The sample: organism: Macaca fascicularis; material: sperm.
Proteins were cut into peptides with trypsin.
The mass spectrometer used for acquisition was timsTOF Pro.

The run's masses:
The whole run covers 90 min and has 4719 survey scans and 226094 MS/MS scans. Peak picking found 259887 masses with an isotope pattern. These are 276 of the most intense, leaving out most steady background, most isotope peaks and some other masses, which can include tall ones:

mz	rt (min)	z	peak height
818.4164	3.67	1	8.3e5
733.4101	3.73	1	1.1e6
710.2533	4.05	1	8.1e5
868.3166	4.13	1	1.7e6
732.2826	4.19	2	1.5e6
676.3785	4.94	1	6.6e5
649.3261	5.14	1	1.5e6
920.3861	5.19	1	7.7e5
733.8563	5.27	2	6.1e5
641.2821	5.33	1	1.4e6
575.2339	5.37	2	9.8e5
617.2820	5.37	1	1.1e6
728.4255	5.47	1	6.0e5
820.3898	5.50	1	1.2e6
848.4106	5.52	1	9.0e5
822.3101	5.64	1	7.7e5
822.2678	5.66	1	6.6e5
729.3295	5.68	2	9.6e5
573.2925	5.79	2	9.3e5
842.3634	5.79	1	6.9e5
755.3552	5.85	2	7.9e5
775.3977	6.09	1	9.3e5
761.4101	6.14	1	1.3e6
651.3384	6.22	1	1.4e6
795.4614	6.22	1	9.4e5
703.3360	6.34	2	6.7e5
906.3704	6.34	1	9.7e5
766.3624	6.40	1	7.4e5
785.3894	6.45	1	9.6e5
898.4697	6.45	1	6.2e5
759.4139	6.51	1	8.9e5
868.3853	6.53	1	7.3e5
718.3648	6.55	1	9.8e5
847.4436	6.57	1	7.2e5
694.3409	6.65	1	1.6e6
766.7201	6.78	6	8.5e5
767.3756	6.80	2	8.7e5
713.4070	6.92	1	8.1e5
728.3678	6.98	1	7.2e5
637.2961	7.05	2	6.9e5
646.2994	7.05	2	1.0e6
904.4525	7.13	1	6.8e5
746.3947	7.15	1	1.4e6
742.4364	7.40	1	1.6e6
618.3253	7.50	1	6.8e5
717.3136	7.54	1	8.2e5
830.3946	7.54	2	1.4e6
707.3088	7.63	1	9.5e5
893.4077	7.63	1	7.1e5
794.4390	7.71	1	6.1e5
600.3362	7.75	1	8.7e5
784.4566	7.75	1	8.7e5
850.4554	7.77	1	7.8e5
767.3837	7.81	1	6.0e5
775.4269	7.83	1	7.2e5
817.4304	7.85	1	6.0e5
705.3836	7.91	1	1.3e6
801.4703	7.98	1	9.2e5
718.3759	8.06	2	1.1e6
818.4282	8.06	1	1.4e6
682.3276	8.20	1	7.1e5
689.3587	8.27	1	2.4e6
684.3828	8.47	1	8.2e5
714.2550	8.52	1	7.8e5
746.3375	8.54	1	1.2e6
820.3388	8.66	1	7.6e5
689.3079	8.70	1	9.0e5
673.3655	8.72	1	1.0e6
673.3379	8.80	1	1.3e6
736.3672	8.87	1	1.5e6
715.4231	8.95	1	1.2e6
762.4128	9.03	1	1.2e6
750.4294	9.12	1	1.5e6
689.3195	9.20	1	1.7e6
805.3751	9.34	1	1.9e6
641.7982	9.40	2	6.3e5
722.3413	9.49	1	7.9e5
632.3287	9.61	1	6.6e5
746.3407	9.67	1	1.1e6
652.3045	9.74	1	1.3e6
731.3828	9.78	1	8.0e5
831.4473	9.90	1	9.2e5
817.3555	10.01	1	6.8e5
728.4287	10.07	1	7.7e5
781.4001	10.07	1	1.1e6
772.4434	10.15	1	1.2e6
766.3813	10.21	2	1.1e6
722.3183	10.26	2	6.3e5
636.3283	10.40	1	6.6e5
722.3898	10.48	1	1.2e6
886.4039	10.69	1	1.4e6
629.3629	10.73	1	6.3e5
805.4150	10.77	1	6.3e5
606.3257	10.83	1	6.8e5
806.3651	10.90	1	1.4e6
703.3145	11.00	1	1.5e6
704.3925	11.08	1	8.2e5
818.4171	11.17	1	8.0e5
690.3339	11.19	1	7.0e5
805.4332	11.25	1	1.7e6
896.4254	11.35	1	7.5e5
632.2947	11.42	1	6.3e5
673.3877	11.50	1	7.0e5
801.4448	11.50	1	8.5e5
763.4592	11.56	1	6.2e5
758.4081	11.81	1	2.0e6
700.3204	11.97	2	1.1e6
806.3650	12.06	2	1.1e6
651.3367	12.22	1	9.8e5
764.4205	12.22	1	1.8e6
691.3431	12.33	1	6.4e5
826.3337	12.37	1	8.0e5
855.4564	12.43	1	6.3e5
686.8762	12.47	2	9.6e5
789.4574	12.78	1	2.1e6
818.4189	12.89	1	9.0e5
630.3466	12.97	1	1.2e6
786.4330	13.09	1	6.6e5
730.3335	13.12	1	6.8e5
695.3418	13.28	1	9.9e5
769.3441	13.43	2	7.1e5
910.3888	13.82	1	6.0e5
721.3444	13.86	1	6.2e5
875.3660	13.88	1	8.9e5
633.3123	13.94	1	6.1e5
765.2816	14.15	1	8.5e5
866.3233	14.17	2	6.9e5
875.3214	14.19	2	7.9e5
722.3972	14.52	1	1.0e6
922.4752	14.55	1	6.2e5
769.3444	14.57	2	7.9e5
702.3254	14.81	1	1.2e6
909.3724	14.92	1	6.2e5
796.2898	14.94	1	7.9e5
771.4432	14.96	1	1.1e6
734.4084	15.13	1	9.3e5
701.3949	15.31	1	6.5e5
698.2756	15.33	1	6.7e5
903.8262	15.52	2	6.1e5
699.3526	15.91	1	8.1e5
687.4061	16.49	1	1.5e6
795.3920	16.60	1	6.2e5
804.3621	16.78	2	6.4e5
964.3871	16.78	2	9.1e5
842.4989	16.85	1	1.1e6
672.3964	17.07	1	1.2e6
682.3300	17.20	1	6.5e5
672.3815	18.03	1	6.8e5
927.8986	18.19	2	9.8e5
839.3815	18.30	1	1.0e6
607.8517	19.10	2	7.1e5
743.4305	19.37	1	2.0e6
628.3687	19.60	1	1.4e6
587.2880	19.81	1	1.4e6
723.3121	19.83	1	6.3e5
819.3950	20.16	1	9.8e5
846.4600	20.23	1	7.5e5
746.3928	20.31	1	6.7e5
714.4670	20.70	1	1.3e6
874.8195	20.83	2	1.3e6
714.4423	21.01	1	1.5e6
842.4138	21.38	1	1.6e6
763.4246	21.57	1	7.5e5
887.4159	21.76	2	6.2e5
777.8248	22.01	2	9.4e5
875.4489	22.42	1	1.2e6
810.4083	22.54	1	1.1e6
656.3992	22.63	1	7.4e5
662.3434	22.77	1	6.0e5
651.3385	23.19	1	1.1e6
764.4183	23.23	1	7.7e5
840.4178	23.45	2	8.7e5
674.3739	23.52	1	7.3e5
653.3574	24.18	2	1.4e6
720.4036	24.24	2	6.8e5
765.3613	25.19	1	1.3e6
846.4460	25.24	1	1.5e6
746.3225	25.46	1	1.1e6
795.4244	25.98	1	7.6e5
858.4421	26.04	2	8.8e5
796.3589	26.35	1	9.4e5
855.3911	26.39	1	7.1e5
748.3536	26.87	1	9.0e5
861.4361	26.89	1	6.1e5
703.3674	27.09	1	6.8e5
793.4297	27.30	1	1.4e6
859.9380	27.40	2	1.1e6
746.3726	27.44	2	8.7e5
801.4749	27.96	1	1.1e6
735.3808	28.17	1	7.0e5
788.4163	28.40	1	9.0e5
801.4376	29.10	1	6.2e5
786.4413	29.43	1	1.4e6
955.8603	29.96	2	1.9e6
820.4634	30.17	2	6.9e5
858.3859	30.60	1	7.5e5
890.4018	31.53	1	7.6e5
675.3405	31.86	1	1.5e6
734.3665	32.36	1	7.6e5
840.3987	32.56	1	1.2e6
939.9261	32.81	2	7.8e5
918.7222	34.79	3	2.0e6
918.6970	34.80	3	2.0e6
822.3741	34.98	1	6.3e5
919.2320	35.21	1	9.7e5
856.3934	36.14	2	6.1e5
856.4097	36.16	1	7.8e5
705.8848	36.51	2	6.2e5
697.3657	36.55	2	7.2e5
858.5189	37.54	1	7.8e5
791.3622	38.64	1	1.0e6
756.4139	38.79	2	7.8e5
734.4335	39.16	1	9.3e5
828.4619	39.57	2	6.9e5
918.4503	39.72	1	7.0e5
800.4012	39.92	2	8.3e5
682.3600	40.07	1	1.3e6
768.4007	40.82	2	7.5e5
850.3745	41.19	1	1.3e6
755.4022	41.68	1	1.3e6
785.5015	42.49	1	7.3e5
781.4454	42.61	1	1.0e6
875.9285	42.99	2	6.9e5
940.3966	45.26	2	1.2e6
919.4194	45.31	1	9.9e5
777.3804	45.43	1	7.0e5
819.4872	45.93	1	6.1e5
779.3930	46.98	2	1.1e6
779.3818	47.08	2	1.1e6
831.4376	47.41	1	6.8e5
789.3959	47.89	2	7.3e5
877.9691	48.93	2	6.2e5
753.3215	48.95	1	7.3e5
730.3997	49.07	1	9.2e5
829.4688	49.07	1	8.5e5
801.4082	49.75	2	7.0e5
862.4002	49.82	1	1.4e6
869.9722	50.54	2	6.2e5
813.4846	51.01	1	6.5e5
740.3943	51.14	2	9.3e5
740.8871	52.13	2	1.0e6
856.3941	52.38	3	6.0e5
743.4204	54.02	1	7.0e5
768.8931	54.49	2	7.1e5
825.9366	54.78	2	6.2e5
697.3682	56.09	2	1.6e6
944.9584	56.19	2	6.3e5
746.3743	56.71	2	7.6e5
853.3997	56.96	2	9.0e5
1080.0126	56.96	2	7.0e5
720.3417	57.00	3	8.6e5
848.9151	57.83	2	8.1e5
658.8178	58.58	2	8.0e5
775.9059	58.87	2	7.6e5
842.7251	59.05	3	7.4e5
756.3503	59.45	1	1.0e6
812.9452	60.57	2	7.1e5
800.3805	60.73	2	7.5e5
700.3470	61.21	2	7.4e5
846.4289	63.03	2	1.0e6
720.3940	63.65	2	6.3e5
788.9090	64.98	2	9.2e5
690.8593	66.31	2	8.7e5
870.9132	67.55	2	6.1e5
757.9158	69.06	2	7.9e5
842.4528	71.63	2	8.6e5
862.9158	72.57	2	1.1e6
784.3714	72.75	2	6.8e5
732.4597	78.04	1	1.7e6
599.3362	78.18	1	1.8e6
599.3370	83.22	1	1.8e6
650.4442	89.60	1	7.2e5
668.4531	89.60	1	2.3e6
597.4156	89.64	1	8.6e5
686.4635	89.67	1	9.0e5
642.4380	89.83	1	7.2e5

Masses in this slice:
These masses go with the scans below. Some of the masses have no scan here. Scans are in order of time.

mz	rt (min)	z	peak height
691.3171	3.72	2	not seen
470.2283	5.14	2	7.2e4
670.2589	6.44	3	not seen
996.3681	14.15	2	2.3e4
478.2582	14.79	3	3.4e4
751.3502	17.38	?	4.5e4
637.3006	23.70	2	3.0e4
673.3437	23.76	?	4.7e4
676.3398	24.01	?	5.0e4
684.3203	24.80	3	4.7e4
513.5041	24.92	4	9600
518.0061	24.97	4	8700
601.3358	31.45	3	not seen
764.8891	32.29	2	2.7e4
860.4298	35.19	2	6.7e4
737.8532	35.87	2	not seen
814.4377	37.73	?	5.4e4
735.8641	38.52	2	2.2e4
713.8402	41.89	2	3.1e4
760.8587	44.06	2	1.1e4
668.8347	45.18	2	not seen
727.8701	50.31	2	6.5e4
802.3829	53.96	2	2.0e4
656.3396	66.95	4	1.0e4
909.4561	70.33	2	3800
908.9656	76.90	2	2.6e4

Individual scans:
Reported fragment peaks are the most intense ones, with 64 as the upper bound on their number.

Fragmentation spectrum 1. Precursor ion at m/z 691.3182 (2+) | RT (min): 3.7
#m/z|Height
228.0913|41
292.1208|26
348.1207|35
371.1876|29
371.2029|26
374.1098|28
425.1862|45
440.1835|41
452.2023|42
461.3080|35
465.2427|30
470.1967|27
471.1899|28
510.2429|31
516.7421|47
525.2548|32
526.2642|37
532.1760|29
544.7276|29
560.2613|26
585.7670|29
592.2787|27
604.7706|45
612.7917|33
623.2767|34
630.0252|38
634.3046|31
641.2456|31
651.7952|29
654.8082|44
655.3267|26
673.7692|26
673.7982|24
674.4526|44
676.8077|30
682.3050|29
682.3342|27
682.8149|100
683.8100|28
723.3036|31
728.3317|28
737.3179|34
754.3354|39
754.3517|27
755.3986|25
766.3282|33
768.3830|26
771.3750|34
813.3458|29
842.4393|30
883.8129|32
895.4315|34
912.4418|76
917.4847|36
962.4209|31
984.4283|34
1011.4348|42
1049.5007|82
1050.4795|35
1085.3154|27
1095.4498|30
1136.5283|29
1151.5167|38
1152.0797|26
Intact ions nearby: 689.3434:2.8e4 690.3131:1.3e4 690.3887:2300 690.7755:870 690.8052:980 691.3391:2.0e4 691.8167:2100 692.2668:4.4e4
Candidates, best first:
#1 ASSSHGNIQESHK (prob. 0.75)
Peak labels:
- b3-H2O+, 228.0913
- y6++, 371.1876
- y3+, 371.2029
- b5+, 470.1967
- y9-NH3++, 516.7421
- y9++, 525.2548
- y10-NH3++, 560.2613
- b7+, 641.2456
- precursor-H2O++, 682.3050
- precursor-NH3++, 682.8149
- b8-NH3+, 737.3179
- b8+, 754.3517
- y8-NH3+, 895.4315
- y8+, 912.4418
- b10+, 1011.4348
- y9+, 1049.5007
- y10+, 1136.5283

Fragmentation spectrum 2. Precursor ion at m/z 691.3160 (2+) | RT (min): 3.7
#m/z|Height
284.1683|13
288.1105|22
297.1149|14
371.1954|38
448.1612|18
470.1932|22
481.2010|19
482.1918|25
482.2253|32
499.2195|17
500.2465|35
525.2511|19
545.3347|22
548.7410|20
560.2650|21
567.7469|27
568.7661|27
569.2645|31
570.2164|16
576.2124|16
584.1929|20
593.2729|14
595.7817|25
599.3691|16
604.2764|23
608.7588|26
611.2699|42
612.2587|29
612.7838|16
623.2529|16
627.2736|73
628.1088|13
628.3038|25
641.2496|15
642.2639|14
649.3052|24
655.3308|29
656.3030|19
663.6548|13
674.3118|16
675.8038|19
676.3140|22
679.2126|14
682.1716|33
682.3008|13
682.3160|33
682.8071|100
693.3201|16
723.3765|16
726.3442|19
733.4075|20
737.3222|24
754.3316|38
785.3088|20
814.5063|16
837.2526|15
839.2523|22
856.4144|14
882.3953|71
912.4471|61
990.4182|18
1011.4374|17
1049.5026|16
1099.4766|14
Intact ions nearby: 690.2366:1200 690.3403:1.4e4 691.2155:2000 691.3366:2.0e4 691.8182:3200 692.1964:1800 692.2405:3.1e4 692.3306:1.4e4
Candidates, best first:
#1 ASSSHGNIQESHK (prob. 0.99)
Peak labels:
- y2+, 284.1683
- y6++, 371.1954
- b5+, 470.1932
- internal QESH, 482.1918
- y4-H2O+, 482.2253
- y4+, 500.2465
- y9++, 525.2511
- y10-NH3++, 560.2650
- y10++, 568.7661
- y10++ isotope, 569.2645
- y5-NH3+, 611.2699
- b7-H2O+, 623.2529
- y5+, 628.3038
- b7+, 641.2496
- precursor-H2O++, 682.3160
- precursor-NH3++, 682.8071
- y6-H2O+, 723.3765
- a8+, 726.3442
- b8-NH3+, 737.3222
- b8+, 754.3316
- b9+, 882.3953
- y8+, 912.4471
- b10+, 1011.4374
- y9+, 1049.5026

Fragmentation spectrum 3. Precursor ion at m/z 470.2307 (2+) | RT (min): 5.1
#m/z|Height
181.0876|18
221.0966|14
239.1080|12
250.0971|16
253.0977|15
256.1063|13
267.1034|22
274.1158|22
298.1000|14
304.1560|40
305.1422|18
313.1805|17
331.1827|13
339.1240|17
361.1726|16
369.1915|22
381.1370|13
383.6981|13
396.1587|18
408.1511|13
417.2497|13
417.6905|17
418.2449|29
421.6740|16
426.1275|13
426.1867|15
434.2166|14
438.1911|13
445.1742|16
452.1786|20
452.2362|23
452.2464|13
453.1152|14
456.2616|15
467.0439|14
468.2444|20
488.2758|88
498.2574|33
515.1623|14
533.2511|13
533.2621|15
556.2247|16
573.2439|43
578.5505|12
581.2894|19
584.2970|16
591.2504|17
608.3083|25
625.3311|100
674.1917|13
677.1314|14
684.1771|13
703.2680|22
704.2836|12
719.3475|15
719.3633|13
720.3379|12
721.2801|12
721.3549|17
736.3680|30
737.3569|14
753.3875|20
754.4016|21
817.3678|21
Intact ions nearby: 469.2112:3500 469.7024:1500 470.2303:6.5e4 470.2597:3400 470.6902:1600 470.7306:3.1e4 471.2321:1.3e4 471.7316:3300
Candidates, best first:
#1 DAQHALER (prob. 0.99)
Peak labels:
- b3-NH3+, 298.1000
- y2+, 304.1560
- b4+, 452.1786
- y4+, 488.2758
- y5-NH3+, 608.3083
- y5+, 625.3311
- y6-NH3+, 736.3680
- y6+, 753.3875

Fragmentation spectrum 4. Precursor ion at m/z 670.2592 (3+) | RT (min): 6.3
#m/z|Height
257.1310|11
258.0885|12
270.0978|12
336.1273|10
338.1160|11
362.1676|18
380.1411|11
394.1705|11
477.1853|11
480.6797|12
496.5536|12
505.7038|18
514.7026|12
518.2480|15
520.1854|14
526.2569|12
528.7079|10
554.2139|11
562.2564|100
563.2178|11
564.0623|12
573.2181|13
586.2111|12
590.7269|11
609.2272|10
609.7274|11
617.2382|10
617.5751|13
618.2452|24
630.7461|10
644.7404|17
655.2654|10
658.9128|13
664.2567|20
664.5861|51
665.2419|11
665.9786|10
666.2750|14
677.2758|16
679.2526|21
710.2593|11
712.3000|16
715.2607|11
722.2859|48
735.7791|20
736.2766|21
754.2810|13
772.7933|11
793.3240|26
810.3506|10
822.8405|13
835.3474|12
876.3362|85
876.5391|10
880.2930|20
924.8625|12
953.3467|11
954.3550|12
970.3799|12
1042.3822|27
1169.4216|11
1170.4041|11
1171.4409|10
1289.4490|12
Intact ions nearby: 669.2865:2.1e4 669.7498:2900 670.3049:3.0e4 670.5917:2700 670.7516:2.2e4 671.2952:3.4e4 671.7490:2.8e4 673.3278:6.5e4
Candidates, best first:
#1 C(+57.02)PPNAHYESC(+57.02)AC(+57.02)PASC(+57.02)K (prob. 0.99)
Peak labels:
- b2+, 258.0885
- internal YES, 380.1411
- y3+, 394.1705
- y8++, 477.1853
- b9-NH3++, 520.1854
- b9++, 528.7079
- y5+, 562.2564
- precursor-H2O+++, 664.2567
- precursor-NH3+++, 664.5861
- b6+, 677.2758
- internal PNAHYE, 712.3000
- b12-H2O++, 715.2607
- y6+, 722.2859
- b13++, 772.7933
- y7+, 793.3240
- y15++, 876.3362
- y16++, 924.8625
- y8+, 953.3467
- y8+ isotope, 954.3550
- y10+, 1169.4216

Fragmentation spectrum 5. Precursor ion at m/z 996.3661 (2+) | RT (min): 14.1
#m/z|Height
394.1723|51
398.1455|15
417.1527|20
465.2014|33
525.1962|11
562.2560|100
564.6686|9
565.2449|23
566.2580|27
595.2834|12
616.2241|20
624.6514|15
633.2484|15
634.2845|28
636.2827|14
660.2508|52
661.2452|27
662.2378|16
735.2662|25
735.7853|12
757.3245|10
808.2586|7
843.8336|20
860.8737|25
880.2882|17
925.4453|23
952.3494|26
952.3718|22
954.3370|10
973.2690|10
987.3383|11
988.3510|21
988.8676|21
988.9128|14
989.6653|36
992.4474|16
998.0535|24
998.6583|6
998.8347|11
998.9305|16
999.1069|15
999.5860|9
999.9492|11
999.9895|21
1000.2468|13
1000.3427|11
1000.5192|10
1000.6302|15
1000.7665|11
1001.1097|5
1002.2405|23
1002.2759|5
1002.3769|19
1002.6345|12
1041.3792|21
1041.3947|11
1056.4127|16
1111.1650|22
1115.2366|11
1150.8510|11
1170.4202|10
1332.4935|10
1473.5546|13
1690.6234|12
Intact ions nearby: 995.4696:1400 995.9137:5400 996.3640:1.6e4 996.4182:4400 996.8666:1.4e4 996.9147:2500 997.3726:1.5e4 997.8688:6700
Candidates, best first:
#1 C(+57.02)PPN(-17.03)AHYESC(+57.02)AC(+57.02)PASC(+57.02)K (prob. 0.35)
Peak labels:
- y3+, 394.1723
- y5+, 562.2560
- b6+, 660.2508
- b8+, 952.3494
- y11+, 1332.4935

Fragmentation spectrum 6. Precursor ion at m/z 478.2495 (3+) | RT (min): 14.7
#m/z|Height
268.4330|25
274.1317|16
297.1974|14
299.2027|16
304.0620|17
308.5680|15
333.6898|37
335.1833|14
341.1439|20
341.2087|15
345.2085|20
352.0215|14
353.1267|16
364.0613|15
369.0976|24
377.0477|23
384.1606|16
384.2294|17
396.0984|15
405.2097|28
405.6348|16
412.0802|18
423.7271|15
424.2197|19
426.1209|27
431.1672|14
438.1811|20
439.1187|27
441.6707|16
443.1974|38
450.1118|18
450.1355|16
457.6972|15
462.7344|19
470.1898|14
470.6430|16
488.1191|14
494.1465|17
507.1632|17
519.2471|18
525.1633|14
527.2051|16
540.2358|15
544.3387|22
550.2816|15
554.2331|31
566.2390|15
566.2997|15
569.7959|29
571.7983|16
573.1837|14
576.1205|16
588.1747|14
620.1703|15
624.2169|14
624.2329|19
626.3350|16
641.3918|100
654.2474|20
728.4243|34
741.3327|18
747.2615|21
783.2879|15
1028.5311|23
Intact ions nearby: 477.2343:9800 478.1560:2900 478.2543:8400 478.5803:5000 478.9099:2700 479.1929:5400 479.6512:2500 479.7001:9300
Candidates, best first:
#1 YLQNWSPAKPTK (prob. 0.95)
Peak labels:
- y3+, 345.2085
- b3+, 405.2097
- b4+, 519.2471
- y5+, 544.3387
- y10-H2O++, 569.7959
- y11-H2O++, 626.3350
- y6+, 641.3918
- y7+, 728.4243
- y9+, 1028.5311

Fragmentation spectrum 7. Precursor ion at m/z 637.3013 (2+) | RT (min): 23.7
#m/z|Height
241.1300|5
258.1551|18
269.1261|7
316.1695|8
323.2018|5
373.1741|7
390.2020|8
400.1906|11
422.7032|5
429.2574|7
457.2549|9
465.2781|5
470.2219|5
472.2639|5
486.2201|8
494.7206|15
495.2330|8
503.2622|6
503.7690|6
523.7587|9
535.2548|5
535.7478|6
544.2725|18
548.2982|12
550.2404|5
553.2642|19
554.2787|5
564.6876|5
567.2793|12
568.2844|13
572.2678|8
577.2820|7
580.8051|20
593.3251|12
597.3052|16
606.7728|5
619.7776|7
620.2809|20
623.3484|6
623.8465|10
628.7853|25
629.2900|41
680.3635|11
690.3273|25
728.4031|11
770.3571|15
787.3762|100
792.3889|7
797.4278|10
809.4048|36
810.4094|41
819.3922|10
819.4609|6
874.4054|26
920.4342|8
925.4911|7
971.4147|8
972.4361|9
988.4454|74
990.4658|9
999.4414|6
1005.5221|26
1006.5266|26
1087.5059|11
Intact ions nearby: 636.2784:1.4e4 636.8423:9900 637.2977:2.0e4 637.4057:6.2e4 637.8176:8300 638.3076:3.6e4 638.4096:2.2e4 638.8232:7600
Candidates, best first:
#1 WVNSPHYNTR (prob. 0.99)
Peak labels:
- a2+, 258.1551
- y3-NH3+, 373.1741
- y3+, 390.2020
- b3+, 400.1906
- y8-NH3++, 486.2201
- y8++, 494.7206
- y4-H2O+, 535.2548
- y9-NH3++, 535.7478
- y9++, 544.2725
- b9++, 550.2404
- y4+, 553.2642
- precursor-NH3++, 628.7853
- y5+, 690.3273
- y6-NH3+, 770.3571
- y6+, 787.3762
- y7+, 874.4054
- y8-NH3+, 971.4147
- y8+, 988.4454
- y9+, 1087.5059

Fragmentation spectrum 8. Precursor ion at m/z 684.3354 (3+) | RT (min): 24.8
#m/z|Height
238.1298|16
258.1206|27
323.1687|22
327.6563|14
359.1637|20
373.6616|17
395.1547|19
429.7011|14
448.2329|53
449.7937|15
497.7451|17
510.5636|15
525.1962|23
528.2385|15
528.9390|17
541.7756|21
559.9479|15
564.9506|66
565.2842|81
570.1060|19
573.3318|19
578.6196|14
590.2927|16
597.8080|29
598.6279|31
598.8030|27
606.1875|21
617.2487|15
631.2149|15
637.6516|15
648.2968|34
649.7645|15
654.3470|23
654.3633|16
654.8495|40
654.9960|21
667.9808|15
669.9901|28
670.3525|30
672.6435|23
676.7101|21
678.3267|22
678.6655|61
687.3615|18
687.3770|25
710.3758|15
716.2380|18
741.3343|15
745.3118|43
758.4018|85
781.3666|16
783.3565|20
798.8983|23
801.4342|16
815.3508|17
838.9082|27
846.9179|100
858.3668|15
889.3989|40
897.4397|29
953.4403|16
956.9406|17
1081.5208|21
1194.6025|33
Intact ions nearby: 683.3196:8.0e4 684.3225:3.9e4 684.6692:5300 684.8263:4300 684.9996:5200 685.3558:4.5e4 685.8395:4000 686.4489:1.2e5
Candidates, best first:
#1 QFT(-18.01)PC(+57.02)QLLADHANSPNKK (prob. 0.65)
Peak labels:
- b2-H2O+, 258.1206
- b3+, 359.1637
- y8++, 448.2329
- y15+++, 564.9506
- y15+++ isotope, 565.2842
- y5+, 573.3318
- y11++, 597.8080
- y12++, 654.3633
- y6-NH3+, 670.3525
- precursor-H2O+++, 678.3267
- precursor-NH3+++, 678.6655
- y6+, 687.3770
- y7+, 758.4018
- b14++, 783.3565
- y15++, 846.9179
- b8-NH3+, 953.4403
- y10+, 1081.5208
- y11+, 1194.6025

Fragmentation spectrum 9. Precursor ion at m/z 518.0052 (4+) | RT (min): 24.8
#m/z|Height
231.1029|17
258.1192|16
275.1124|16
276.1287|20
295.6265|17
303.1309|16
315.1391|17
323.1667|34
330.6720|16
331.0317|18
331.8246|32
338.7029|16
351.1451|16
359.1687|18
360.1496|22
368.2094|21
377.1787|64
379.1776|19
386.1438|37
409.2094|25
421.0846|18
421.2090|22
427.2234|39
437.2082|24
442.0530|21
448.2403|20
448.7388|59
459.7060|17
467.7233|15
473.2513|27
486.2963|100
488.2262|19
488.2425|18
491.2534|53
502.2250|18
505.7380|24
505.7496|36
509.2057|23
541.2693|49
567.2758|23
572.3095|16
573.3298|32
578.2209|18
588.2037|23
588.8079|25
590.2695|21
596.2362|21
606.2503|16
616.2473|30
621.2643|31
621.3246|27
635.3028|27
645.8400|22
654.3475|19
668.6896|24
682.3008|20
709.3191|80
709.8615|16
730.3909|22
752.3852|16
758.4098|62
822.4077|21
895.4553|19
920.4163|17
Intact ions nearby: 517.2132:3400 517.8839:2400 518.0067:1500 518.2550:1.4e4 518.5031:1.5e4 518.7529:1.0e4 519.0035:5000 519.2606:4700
Candidates, best first:
#1 QFTPC(+57.02)QLLADHANSPNKK (prob. 0.90)
Peak labels:
- b2-H2O+, 258.1192
- b2+, 276.1287
- b3-H2O+, 359.1687
- b3-NH3+, 360.1496
- b3+, 377.1787
- internal PC(+57.02)Q, 386.1438
- internal SPNK, 427.2234
- internal LADH, 437.2082
- y8++, 448.2403
- y4+, 486.2963
- y9++, 505.7496
- y10++, 541.2693
- y5+, 573.3298
- y11-H2O++, 588.8079
- b5-H2O+, 616.2473
- y12-NH3++, 645.8400
- y12++, 654.3475
- y13-NH3++, 709.8615
- y7+, 758.4098
- y8+, 895.4553

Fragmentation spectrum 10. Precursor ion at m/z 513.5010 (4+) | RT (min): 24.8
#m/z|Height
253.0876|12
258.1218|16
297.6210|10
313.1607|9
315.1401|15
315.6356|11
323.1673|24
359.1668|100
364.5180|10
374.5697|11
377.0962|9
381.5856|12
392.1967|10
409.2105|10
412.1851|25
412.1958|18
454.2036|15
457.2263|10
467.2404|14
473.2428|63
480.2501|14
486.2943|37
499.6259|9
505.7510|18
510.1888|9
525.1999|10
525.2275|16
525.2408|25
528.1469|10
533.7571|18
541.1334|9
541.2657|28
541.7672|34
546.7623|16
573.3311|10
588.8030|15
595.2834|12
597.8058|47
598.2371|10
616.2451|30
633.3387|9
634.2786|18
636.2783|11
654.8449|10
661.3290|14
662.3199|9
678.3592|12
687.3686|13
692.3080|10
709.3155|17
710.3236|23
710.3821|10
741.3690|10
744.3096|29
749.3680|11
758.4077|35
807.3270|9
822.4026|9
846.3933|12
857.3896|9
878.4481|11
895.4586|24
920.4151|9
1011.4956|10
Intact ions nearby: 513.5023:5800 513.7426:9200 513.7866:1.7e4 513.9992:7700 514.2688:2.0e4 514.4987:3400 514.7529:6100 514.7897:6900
Compared with scan 9, the neutral mass is about 18.02 Da lighter. The peaks in common include scan 9's y4+, y5+, y7+, y8+, y9++ and y10++. Moved by the same mass: that scan's b3+ to 359.1668.
Candidates, best first:
#1 QFT(-18.01)PC(+57.02)QLLADHANSPNKK (prob. 0.85)
Peak labels:
- b2-H2O+, 258.1218
- b3+, 359.1668
- y4+, 486.2943
- y9++, 505.7510
- y10++, 541.2657
- y10++ isotope, 541.7672
- y5+, 573.3311
- y11-H2O++, 588.8030
- y11++, 597.8058
- b5-H2O+, 598.2371
- b5+, 616.2451
- y6+, 687.3686
- y7-NH3+, 741.3690
- b6+, 744.3096
- y7+, 758.4077
- b7+, 857.3896
- y8-NH3+, 878.4481
- y8+, 895.4586

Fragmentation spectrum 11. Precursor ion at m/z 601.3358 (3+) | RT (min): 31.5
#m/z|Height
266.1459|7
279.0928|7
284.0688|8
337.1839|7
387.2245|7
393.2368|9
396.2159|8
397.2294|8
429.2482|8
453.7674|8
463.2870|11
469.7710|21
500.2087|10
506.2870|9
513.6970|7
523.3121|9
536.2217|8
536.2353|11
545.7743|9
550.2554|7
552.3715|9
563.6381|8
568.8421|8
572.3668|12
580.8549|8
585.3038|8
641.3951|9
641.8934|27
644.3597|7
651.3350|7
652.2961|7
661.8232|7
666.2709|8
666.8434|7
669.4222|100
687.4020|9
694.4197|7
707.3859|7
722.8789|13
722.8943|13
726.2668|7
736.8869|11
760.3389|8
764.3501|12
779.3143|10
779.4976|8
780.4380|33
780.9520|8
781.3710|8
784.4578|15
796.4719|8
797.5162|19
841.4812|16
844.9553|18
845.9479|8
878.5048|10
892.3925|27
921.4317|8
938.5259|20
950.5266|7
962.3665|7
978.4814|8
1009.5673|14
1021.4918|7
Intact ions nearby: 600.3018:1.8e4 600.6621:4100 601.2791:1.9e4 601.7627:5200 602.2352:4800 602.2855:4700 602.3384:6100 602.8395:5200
Candidates, best first:
#1 LEYDKENIKPQILAK (prob. 0.99)
Peak labels:
- y14+++, 563.6381
- y10-NH3++, 568.8421
- y5+, 572.3668
- y11++, 641.3951
- y6+, 669.4222
- b6-H2O+, 760.3389
- y13++, 780.4380
- y7+, 797.5162
- y14++, 844.9553
- b7+, 892.3925

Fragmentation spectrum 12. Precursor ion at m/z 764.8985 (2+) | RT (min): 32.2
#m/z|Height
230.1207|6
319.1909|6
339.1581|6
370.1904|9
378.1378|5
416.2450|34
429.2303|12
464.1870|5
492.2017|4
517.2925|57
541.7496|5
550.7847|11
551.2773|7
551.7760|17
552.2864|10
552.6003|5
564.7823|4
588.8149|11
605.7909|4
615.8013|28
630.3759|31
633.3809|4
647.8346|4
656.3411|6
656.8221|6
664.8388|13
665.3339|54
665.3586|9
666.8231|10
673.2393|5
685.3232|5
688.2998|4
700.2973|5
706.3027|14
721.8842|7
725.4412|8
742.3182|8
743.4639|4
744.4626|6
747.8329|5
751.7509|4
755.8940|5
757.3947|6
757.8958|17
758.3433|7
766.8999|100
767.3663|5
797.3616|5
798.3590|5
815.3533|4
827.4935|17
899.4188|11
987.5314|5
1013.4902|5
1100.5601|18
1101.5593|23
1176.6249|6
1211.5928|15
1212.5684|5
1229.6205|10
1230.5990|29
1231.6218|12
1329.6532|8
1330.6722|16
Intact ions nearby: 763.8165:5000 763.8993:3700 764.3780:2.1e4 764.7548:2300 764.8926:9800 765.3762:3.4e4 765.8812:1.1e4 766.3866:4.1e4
Candidates, best first: no peptide assigned

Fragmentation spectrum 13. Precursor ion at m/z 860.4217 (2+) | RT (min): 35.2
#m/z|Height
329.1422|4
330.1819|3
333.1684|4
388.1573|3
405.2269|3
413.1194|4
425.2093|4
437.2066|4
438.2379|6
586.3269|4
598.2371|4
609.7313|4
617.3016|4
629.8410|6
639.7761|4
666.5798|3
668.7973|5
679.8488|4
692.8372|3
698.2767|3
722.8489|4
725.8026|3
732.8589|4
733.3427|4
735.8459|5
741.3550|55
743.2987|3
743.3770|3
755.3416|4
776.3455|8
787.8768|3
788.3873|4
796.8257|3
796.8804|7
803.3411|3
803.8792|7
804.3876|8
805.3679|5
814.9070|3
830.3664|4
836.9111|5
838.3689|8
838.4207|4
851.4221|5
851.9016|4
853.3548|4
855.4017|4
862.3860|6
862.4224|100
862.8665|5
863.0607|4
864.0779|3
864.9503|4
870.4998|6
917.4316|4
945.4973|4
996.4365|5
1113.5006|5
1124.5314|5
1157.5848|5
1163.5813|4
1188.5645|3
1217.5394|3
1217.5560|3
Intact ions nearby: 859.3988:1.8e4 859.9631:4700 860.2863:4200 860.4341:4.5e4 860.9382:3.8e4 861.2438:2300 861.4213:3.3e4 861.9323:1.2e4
Candidates, best first:
#1 IHC(+57.02)DHLIEAQLGGEK (prob. 0.25)
Peak labels:
- b13++, 722.8489
- b6+, 776.3455
- y14++, 803.8792
- y14++ isotope, 804.3876
- precursor-H2O++, 851.4221
- precursor-NH3++, 851.9016
- b10+, 1217.5560

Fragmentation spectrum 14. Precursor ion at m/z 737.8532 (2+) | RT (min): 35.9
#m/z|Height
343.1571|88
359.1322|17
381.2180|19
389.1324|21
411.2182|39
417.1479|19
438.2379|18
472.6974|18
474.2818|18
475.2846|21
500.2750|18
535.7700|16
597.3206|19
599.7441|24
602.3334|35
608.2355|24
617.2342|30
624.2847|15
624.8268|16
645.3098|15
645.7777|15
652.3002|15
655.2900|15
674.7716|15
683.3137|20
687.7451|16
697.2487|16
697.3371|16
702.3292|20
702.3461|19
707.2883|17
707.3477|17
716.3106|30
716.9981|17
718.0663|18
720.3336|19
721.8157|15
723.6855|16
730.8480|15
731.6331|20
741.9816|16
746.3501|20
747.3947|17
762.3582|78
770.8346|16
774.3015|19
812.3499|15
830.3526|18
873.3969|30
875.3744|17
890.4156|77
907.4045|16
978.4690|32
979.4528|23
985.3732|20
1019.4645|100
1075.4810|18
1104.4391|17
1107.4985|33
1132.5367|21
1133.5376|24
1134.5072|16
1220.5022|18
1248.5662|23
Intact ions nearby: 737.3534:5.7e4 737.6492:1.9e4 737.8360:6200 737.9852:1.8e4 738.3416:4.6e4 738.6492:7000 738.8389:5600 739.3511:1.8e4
Candidates, best first:
#1 INDLEQC(+57.02)QWIR (prob. 0.99)
Peak labels:
- b3+, 343.1571
- internal QC(+57.02)Q, 417.1479
- b4-H2O+, 438.2379
- y3+, 474.2818
- y4+, 602.3334
- y9++, 624.2847
- y5+, 762.3582
- y6-NH3+, 873.3969
- y6+, 890.4156
- y7+, 1019.4645
- y8+, 1132.5367
- y8+ isotope, 1133.5376

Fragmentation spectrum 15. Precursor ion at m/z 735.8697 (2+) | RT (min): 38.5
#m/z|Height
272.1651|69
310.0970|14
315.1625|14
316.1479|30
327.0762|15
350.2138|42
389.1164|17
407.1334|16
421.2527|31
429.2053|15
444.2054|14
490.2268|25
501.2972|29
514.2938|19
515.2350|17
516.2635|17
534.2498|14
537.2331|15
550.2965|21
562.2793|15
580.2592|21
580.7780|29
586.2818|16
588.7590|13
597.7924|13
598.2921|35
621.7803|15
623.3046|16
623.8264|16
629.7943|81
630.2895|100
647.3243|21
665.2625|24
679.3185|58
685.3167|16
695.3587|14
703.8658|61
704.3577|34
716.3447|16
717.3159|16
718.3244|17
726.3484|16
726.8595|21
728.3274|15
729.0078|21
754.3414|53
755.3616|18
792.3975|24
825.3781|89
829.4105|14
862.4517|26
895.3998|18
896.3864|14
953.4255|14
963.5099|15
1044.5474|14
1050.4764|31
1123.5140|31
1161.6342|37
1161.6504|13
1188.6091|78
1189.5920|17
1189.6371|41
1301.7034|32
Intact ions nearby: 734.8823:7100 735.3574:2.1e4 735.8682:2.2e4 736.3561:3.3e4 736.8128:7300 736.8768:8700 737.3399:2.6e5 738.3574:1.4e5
Candidates, best first:
#1 IVHAEELAQM(+15.99)WK (prob. 0.90)
#2 IVHAEELAQMW(+15.99)K (prob. 0.05)
Peak labels (top candidate):
- b3+, 350.2138
- b4+, 421.2527
- b5+, 550.2965
- y10-CH4SO++, 597.7924
- y10++, 629.7943
- y5+, 679.3185
- precursor-CH4SO++, 703.8658
- precursor-H2O++, 726.8595
- y6+, 792.3975
- y8+, 1050.4764

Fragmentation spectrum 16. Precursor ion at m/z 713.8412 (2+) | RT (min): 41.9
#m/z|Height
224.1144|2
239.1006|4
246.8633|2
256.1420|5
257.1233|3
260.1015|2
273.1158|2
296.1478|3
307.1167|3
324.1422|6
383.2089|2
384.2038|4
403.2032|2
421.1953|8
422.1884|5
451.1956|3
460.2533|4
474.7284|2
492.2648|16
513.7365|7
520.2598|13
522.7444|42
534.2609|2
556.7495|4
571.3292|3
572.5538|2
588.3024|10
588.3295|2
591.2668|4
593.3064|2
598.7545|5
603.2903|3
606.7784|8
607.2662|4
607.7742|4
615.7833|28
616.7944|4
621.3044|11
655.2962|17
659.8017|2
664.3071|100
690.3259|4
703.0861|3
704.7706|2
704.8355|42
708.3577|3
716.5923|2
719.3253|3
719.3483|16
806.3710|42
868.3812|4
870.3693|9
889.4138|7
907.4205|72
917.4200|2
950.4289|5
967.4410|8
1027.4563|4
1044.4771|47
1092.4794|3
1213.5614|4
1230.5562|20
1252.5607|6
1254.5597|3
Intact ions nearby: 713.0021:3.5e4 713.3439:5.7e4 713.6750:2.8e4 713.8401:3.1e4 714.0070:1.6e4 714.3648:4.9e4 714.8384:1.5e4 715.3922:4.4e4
Candidates, best first:
#1 VPWHTSMQVADR (prob. 0.99)
Peak labels:
- internal MQ, 260.1015
- y2-NH3+, 273.1158
- internal WH-CO, 296.1478
- internal WH, 324.1422
- b3+, 383.2089
- internal PWH, 421.1953
- y4+, 460.2533
- a4+, 492.2648
- y9-H2O++, 513.7365
- b4+, 520.2598
- y9++, 522.7444
- y5+, 588.3024
- b5-H2O+, 603.2903
- y10-H2O++, 606.7784
- y10-NH3++, 607.2662
- y10++, 615.7833
- b5+, 621.3044
- y11-H2O++, 655.2962
- y11++, 664.3071
- b6-H2O+, 690.3259
- precursor-H2O++, 704.8355
- y6+, 719.3483
- y7+, 806.3710
- y8-H2O+, 889.4138
- y8+, 907.4205
- b8-NH3+, 950.4289
- b8+, 967.4410
- y9-NH3+, 1027.4563
- y9+, 1044.4771
- y10+, 1230.5562
- b11+, 1252.5607

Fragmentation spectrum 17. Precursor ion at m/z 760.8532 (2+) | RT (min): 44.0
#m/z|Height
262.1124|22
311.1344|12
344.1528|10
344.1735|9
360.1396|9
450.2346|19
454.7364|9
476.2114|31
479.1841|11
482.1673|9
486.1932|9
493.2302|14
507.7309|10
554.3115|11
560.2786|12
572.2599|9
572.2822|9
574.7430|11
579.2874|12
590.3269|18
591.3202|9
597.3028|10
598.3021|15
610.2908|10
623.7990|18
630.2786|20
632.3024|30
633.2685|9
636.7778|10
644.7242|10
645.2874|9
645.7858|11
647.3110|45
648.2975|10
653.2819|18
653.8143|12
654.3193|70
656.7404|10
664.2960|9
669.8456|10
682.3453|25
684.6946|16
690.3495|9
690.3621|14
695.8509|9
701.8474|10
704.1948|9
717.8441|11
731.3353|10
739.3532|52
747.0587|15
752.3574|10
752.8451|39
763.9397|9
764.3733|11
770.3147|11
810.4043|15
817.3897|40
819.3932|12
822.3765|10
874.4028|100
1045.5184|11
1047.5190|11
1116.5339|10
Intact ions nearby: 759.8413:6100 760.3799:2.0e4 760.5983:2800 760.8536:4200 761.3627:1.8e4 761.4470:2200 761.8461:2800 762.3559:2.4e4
Candidates, best first:
#1 DVFNK(+43.01)GYGFGM(+15.99)VK (prob. 0.90)
Peak labels:
- b6-NH3++, 344.1528
- y4+, 450.2346
- b4+, 476.2114
- y6-CH4SO+, 590.3269
- y5+, 597.3028
- b5-NH3+, 630.2786
- y11-NH3++, 645.2874
- y11-NH3++ isotope, 645.7858
- b5+, 647.3110
- y11++, 653.8143
- y6+, 654.3193
- precursor-NH3++, 752.3574
- y8-CH4SO+, 810.4043
- y7+, 817.3897
- y8+, 874.4028
- y9+, 1045.5184

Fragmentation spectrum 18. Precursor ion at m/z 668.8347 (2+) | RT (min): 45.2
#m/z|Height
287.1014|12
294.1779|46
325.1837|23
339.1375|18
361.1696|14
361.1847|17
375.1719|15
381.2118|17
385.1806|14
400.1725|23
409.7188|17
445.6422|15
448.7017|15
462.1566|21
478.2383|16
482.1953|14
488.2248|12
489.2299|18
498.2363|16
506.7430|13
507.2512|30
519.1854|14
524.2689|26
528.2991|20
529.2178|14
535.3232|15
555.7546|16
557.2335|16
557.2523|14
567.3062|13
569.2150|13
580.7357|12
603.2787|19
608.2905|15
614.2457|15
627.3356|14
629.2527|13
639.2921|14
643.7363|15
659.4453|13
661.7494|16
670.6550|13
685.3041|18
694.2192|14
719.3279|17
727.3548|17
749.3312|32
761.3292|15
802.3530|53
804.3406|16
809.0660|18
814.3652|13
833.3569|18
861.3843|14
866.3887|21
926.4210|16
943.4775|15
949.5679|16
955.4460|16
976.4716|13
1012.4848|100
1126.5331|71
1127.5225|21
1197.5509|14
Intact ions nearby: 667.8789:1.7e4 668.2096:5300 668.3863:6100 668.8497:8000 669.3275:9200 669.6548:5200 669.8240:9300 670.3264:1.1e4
Candidates, best first:
#1 PINPLYDTEFK (prob. 0.99)
Peak labels:
- y2+, 294.1779
- b3+, 325.1837
- internal PLYD, 489.2299
- y8-NH3++, 498.2363
- y8++, 506.7430
- y4+, 524.2689
- b5+, 535.3232
- y5+, 639.2921
- y6+, 802.3530
- y8+, 1012.4848
- y9+, 1126.5331

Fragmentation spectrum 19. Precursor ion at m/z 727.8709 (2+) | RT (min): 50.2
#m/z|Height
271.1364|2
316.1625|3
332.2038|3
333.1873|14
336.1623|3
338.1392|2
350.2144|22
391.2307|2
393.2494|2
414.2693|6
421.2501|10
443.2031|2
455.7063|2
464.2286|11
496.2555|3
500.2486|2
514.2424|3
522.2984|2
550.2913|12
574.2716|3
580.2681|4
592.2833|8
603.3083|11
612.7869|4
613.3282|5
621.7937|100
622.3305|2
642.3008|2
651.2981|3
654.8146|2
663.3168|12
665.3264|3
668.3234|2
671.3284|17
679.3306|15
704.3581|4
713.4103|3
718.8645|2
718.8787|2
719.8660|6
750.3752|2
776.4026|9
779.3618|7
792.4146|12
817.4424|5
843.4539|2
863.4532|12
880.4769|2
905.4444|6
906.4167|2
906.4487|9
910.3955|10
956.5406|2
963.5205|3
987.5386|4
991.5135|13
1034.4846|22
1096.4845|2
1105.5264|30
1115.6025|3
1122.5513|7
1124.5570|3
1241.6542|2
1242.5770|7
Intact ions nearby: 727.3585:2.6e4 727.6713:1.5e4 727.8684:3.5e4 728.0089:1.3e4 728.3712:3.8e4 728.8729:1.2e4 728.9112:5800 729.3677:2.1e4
Against scan 15, the neutral mass is about 16.00 Da lighter. Recurring here: scan 15's b3+, b4+ and b5+. Moved by the same mass, divided by the ion's charge: that scan's y5+ to 663.3168, y6+ to 776.4026, y8+ to 1034.4846, y10++ to 621.7937.
Candidates, best first:
#1 IVHAEELAQMWK (prob. 0.99)
Peak labels:
- y2-NH3+, 316.1625
- b3-H2O+, 332.2038
- y2+, 333.1873
- internal HAE, 338.1392
- b3+, 350.2144
- b4+, 421.2501
- y3+, 464.2286
- b9++, 496.2555
- a5+, 522.2984
- b5+, 550.2913
- y4-H2O+, 574.2716
- y4+, 592.2833
- y10-H2O++, 612.7869
- y10++, 621.7937
- b11++, 654.8146
- y5+, 663.3168
- y11++, 671.3284
- b6+, 679.3306
- precursor-H2O++, 718.8645
- y6+, 776.4026
- b7+, 792.4146
- b8+, 863.4532
- y7+, 905.4444
- a9+, 963.5205
- b9+, 991.5135
- y8+, 1034.4846
- y9+, 1105.5264
- b10+, 1122.5513
- y10+, 1242.5770

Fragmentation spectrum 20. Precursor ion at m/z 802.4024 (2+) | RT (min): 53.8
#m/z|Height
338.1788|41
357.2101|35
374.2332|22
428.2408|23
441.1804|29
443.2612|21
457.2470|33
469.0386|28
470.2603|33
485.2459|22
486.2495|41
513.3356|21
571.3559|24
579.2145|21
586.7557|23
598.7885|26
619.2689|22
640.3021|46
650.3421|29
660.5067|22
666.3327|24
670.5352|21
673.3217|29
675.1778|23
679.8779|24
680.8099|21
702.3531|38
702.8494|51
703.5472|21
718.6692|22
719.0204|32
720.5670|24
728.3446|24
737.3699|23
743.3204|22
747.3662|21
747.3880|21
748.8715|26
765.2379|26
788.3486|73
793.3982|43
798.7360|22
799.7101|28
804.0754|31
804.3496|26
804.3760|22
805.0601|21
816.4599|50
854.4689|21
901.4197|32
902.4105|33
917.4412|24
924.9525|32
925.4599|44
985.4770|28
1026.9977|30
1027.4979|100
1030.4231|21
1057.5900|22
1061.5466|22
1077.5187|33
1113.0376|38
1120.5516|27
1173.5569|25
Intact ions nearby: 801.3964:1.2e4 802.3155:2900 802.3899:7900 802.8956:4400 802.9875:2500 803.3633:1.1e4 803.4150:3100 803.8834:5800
Candidates, best first:
#1 LSHFSTDPVAASIMK (prob. 0.50)
Peak labels:
- b3+, 338.1788
- b4+, 485.2459
- b6+, 673.3217
- y13++, 702.3531
- y13++ isotope, 702.8494
- b7+, 788.3486
- precursor-H2O++, 793.3982
- y8+, 816.4599

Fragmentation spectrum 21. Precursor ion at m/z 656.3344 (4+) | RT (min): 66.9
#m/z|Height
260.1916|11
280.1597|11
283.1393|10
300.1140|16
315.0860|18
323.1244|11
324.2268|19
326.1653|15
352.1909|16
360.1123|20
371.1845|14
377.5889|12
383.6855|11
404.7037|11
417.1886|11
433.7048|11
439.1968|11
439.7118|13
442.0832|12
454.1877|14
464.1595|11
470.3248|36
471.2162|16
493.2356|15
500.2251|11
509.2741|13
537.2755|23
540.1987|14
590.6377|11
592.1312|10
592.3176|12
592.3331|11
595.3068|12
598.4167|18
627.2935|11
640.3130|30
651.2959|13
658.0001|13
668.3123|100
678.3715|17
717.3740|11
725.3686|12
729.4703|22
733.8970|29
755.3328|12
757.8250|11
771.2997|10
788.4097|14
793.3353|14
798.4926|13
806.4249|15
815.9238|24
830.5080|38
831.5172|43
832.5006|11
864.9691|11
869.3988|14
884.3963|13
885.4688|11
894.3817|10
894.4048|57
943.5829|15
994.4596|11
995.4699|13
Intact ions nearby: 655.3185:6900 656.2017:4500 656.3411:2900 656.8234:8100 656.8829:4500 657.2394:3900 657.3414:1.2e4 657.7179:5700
Candidates, best first:
#1 TLHQGMPEVYNFDFITMKPILK (prob. 0.90)
Peak labels:
- y2+, 260.1916
- internal PIL, 324.2268
- internal PEV, 326.1653
- b3+, 352.1909
- b8-NH3++, 439.1968
- y4+, 470.3248
- a5+, 509.2741
- b5+, 537.2755
- y5+, 598.4167
- b11-NH3++, 627.2935
- a6+, 640.3130
- b6-NH3+, 651.2959
- b6+, 668.3123
- y6+, 729.4703
- y12++, 733.8970
- b13-H2O++, 757.8250
- y13-H2O++, 806.4249
- y7+, 830.5080
- y14++, 864.9691
- b8+, 894.4048
- y8+, 943.5829

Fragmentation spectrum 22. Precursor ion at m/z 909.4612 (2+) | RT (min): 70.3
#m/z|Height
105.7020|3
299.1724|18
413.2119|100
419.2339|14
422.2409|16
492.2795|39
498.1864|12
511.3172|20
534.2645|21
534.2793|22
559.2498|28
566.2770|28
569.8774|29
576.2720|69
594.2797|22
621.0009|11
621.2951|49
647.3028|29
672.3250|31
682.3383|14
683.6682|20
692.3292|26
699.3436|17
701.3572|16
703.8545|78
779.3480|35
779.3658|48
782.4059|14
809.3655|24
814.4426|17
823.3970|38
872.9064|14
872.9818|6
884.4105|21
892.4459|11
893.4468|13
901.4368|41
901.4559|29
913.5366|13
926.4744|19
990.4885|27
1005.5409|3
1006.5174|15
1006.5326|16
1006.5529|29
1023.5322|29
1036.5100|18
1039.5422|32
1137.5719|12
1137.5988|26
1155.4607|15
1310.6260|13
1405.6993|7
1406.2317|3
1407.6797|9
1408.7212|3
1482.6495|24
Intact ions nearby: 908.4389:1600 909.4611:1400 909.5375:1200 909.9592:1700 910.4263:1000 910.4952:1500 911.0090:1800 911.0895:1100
Candidates, best first:
#1 NIANPTAMLLSASN(+0.98)MLR (prob. 0.95)
Peak labels:
- b3+, 299.1724
- b4+, 413.2119
- y3+, 419.2339
- y4+, 534.2645
- b6-NH3+, 594.2797
- y5+, 621.2951
- b7+, 682.3383
- y6+, 692.3292
- y7+, 779.3658
- y8+, 892.4459
- b9+, 926.4744
- y9+, 1005.5409
- b10+, 1039.5422
- y13+, 1405.6993

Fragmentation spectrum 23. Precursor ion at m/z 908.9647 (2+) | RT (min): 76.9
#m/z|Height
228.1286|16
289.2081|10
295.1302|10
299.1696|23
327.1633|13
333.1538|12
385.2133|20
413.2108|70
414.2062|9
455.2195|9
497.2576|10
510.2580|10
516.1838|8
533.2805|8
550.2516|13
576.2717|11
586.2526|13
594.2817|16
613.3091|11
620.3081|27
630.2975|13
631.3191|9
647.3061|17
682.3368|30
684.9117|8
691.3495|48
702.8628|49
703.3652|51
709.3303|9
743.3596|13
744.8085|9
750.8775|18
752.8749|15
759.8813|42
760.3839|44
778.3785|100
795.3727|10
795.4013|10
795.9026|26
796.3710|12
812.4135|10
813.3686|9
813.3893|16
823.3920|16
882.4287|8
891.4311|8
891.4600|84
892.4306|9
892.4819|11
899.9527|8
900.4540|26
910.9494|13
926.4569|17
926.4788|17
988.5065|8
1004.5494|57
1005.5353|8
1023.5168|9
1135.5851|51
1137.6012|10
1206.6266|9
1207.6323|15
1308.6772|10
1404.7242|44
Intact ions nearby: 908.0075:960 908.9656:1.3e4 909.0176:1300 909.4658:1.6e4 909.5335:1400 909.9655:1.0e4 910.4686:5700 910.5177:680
Relative to scan 22, this peptide measures about 0.99 Da lighter. Recurring here: that scan's b3+, b4+, b7+ and b9+. Moved by the same mass: that scan's y4+ to 533.2805, y5+ to 620.3081, y6+ to 691.3495, y7+ to 778.3785, y8+ to 891.4600.
Candidates, best first:
#1 NIANPTAMLLSASNMLR (prob. 0.99)
Peak labels:
- b2+, 228.1286
- b3+, 299.1696
- a4+, 385.2133
- b4+, 413.2108
- b5+, 510.2580
- y4+, 533.2805
- b6-NH3+, 594.2817
- y5+, 620.3081
- b7+, 682.3368
- y6+, 691.3495
- y13++, 702.8628
- y13++ isotope, 703.3652
- y14-H2O++, 750.8775
- y14++, 759.8813
- y7-H2O+, 760.3839
- y7+, 778.3785
- b8-H2O+, 795.3727
- y15++, 795.4013
- b8-NH3+, 796.3710
- b8+, 813.3893
- y8+, 891.4600
- precursor-H2O++, 899.9527
- precursor-NH3++, 900.4540
- b9+, 926.4788
- y9+, 1004.5494
- y10+, 1135.5851
- y11+, 1206.6266
- y13+, 1404.7242

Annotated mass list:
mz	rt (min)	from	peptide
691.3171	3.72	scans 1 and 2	ASSSHGNIQESHK
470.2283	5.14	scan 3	DAQHALER
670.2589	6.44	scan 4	C(+57.02)PPNAHYESC(+57.02)AC(+57.02)PASC(+57.02)K
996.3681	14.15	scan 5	C(+57.02)PPN(-17.03)AHYESC(+57.02)AC(+57.02)PASC(+57.02)K (only a guess)
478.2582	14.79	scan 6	YLQNWSPAKPTK
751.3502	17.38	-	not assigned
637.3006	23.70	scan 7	WVNSPHYNTR
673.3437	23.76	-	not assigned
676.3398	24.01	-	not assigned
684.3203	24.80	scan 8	QFT(-18.01)PC(+57.02)QLLADHANSPNKK (uncertain)
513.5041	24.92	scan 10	QFT(-18.01)PC(+57.02)QLLADHANSPNKK
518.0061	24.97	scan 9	QFTPC(+57.02)QLLADHANSPNKK
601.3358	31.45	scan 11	LEYDKENIKPQILAK
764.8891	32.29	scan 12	not assigned
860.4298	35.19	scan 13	IHC(+57.02)DHLIEAQLGGEK (only a guess)
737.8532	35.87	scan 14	INDLEQC(+57.02)QWIR
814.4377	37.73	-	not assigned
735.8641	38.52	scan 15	IVHAEELAQM(+15.99)WK (site uncertain)
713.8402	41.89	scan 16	VPWHTSMQVADR
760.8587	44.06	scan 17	DVFNK(+43.01)GYGFGM(+15.99)VK
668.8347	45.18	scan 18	PINPLYDTEFK
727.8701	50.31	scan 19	IVHAEELAQMWK
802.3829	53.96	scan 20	LSHFSTDPVAASIMK (uncertain)
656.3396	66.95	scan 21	TLHQGMPEVYNFDFITMKPILK
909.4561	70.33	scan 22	NIANPTAMLLSASN(+0.98)MLR
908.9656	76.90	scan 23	NIANPTAMLLSASNMLR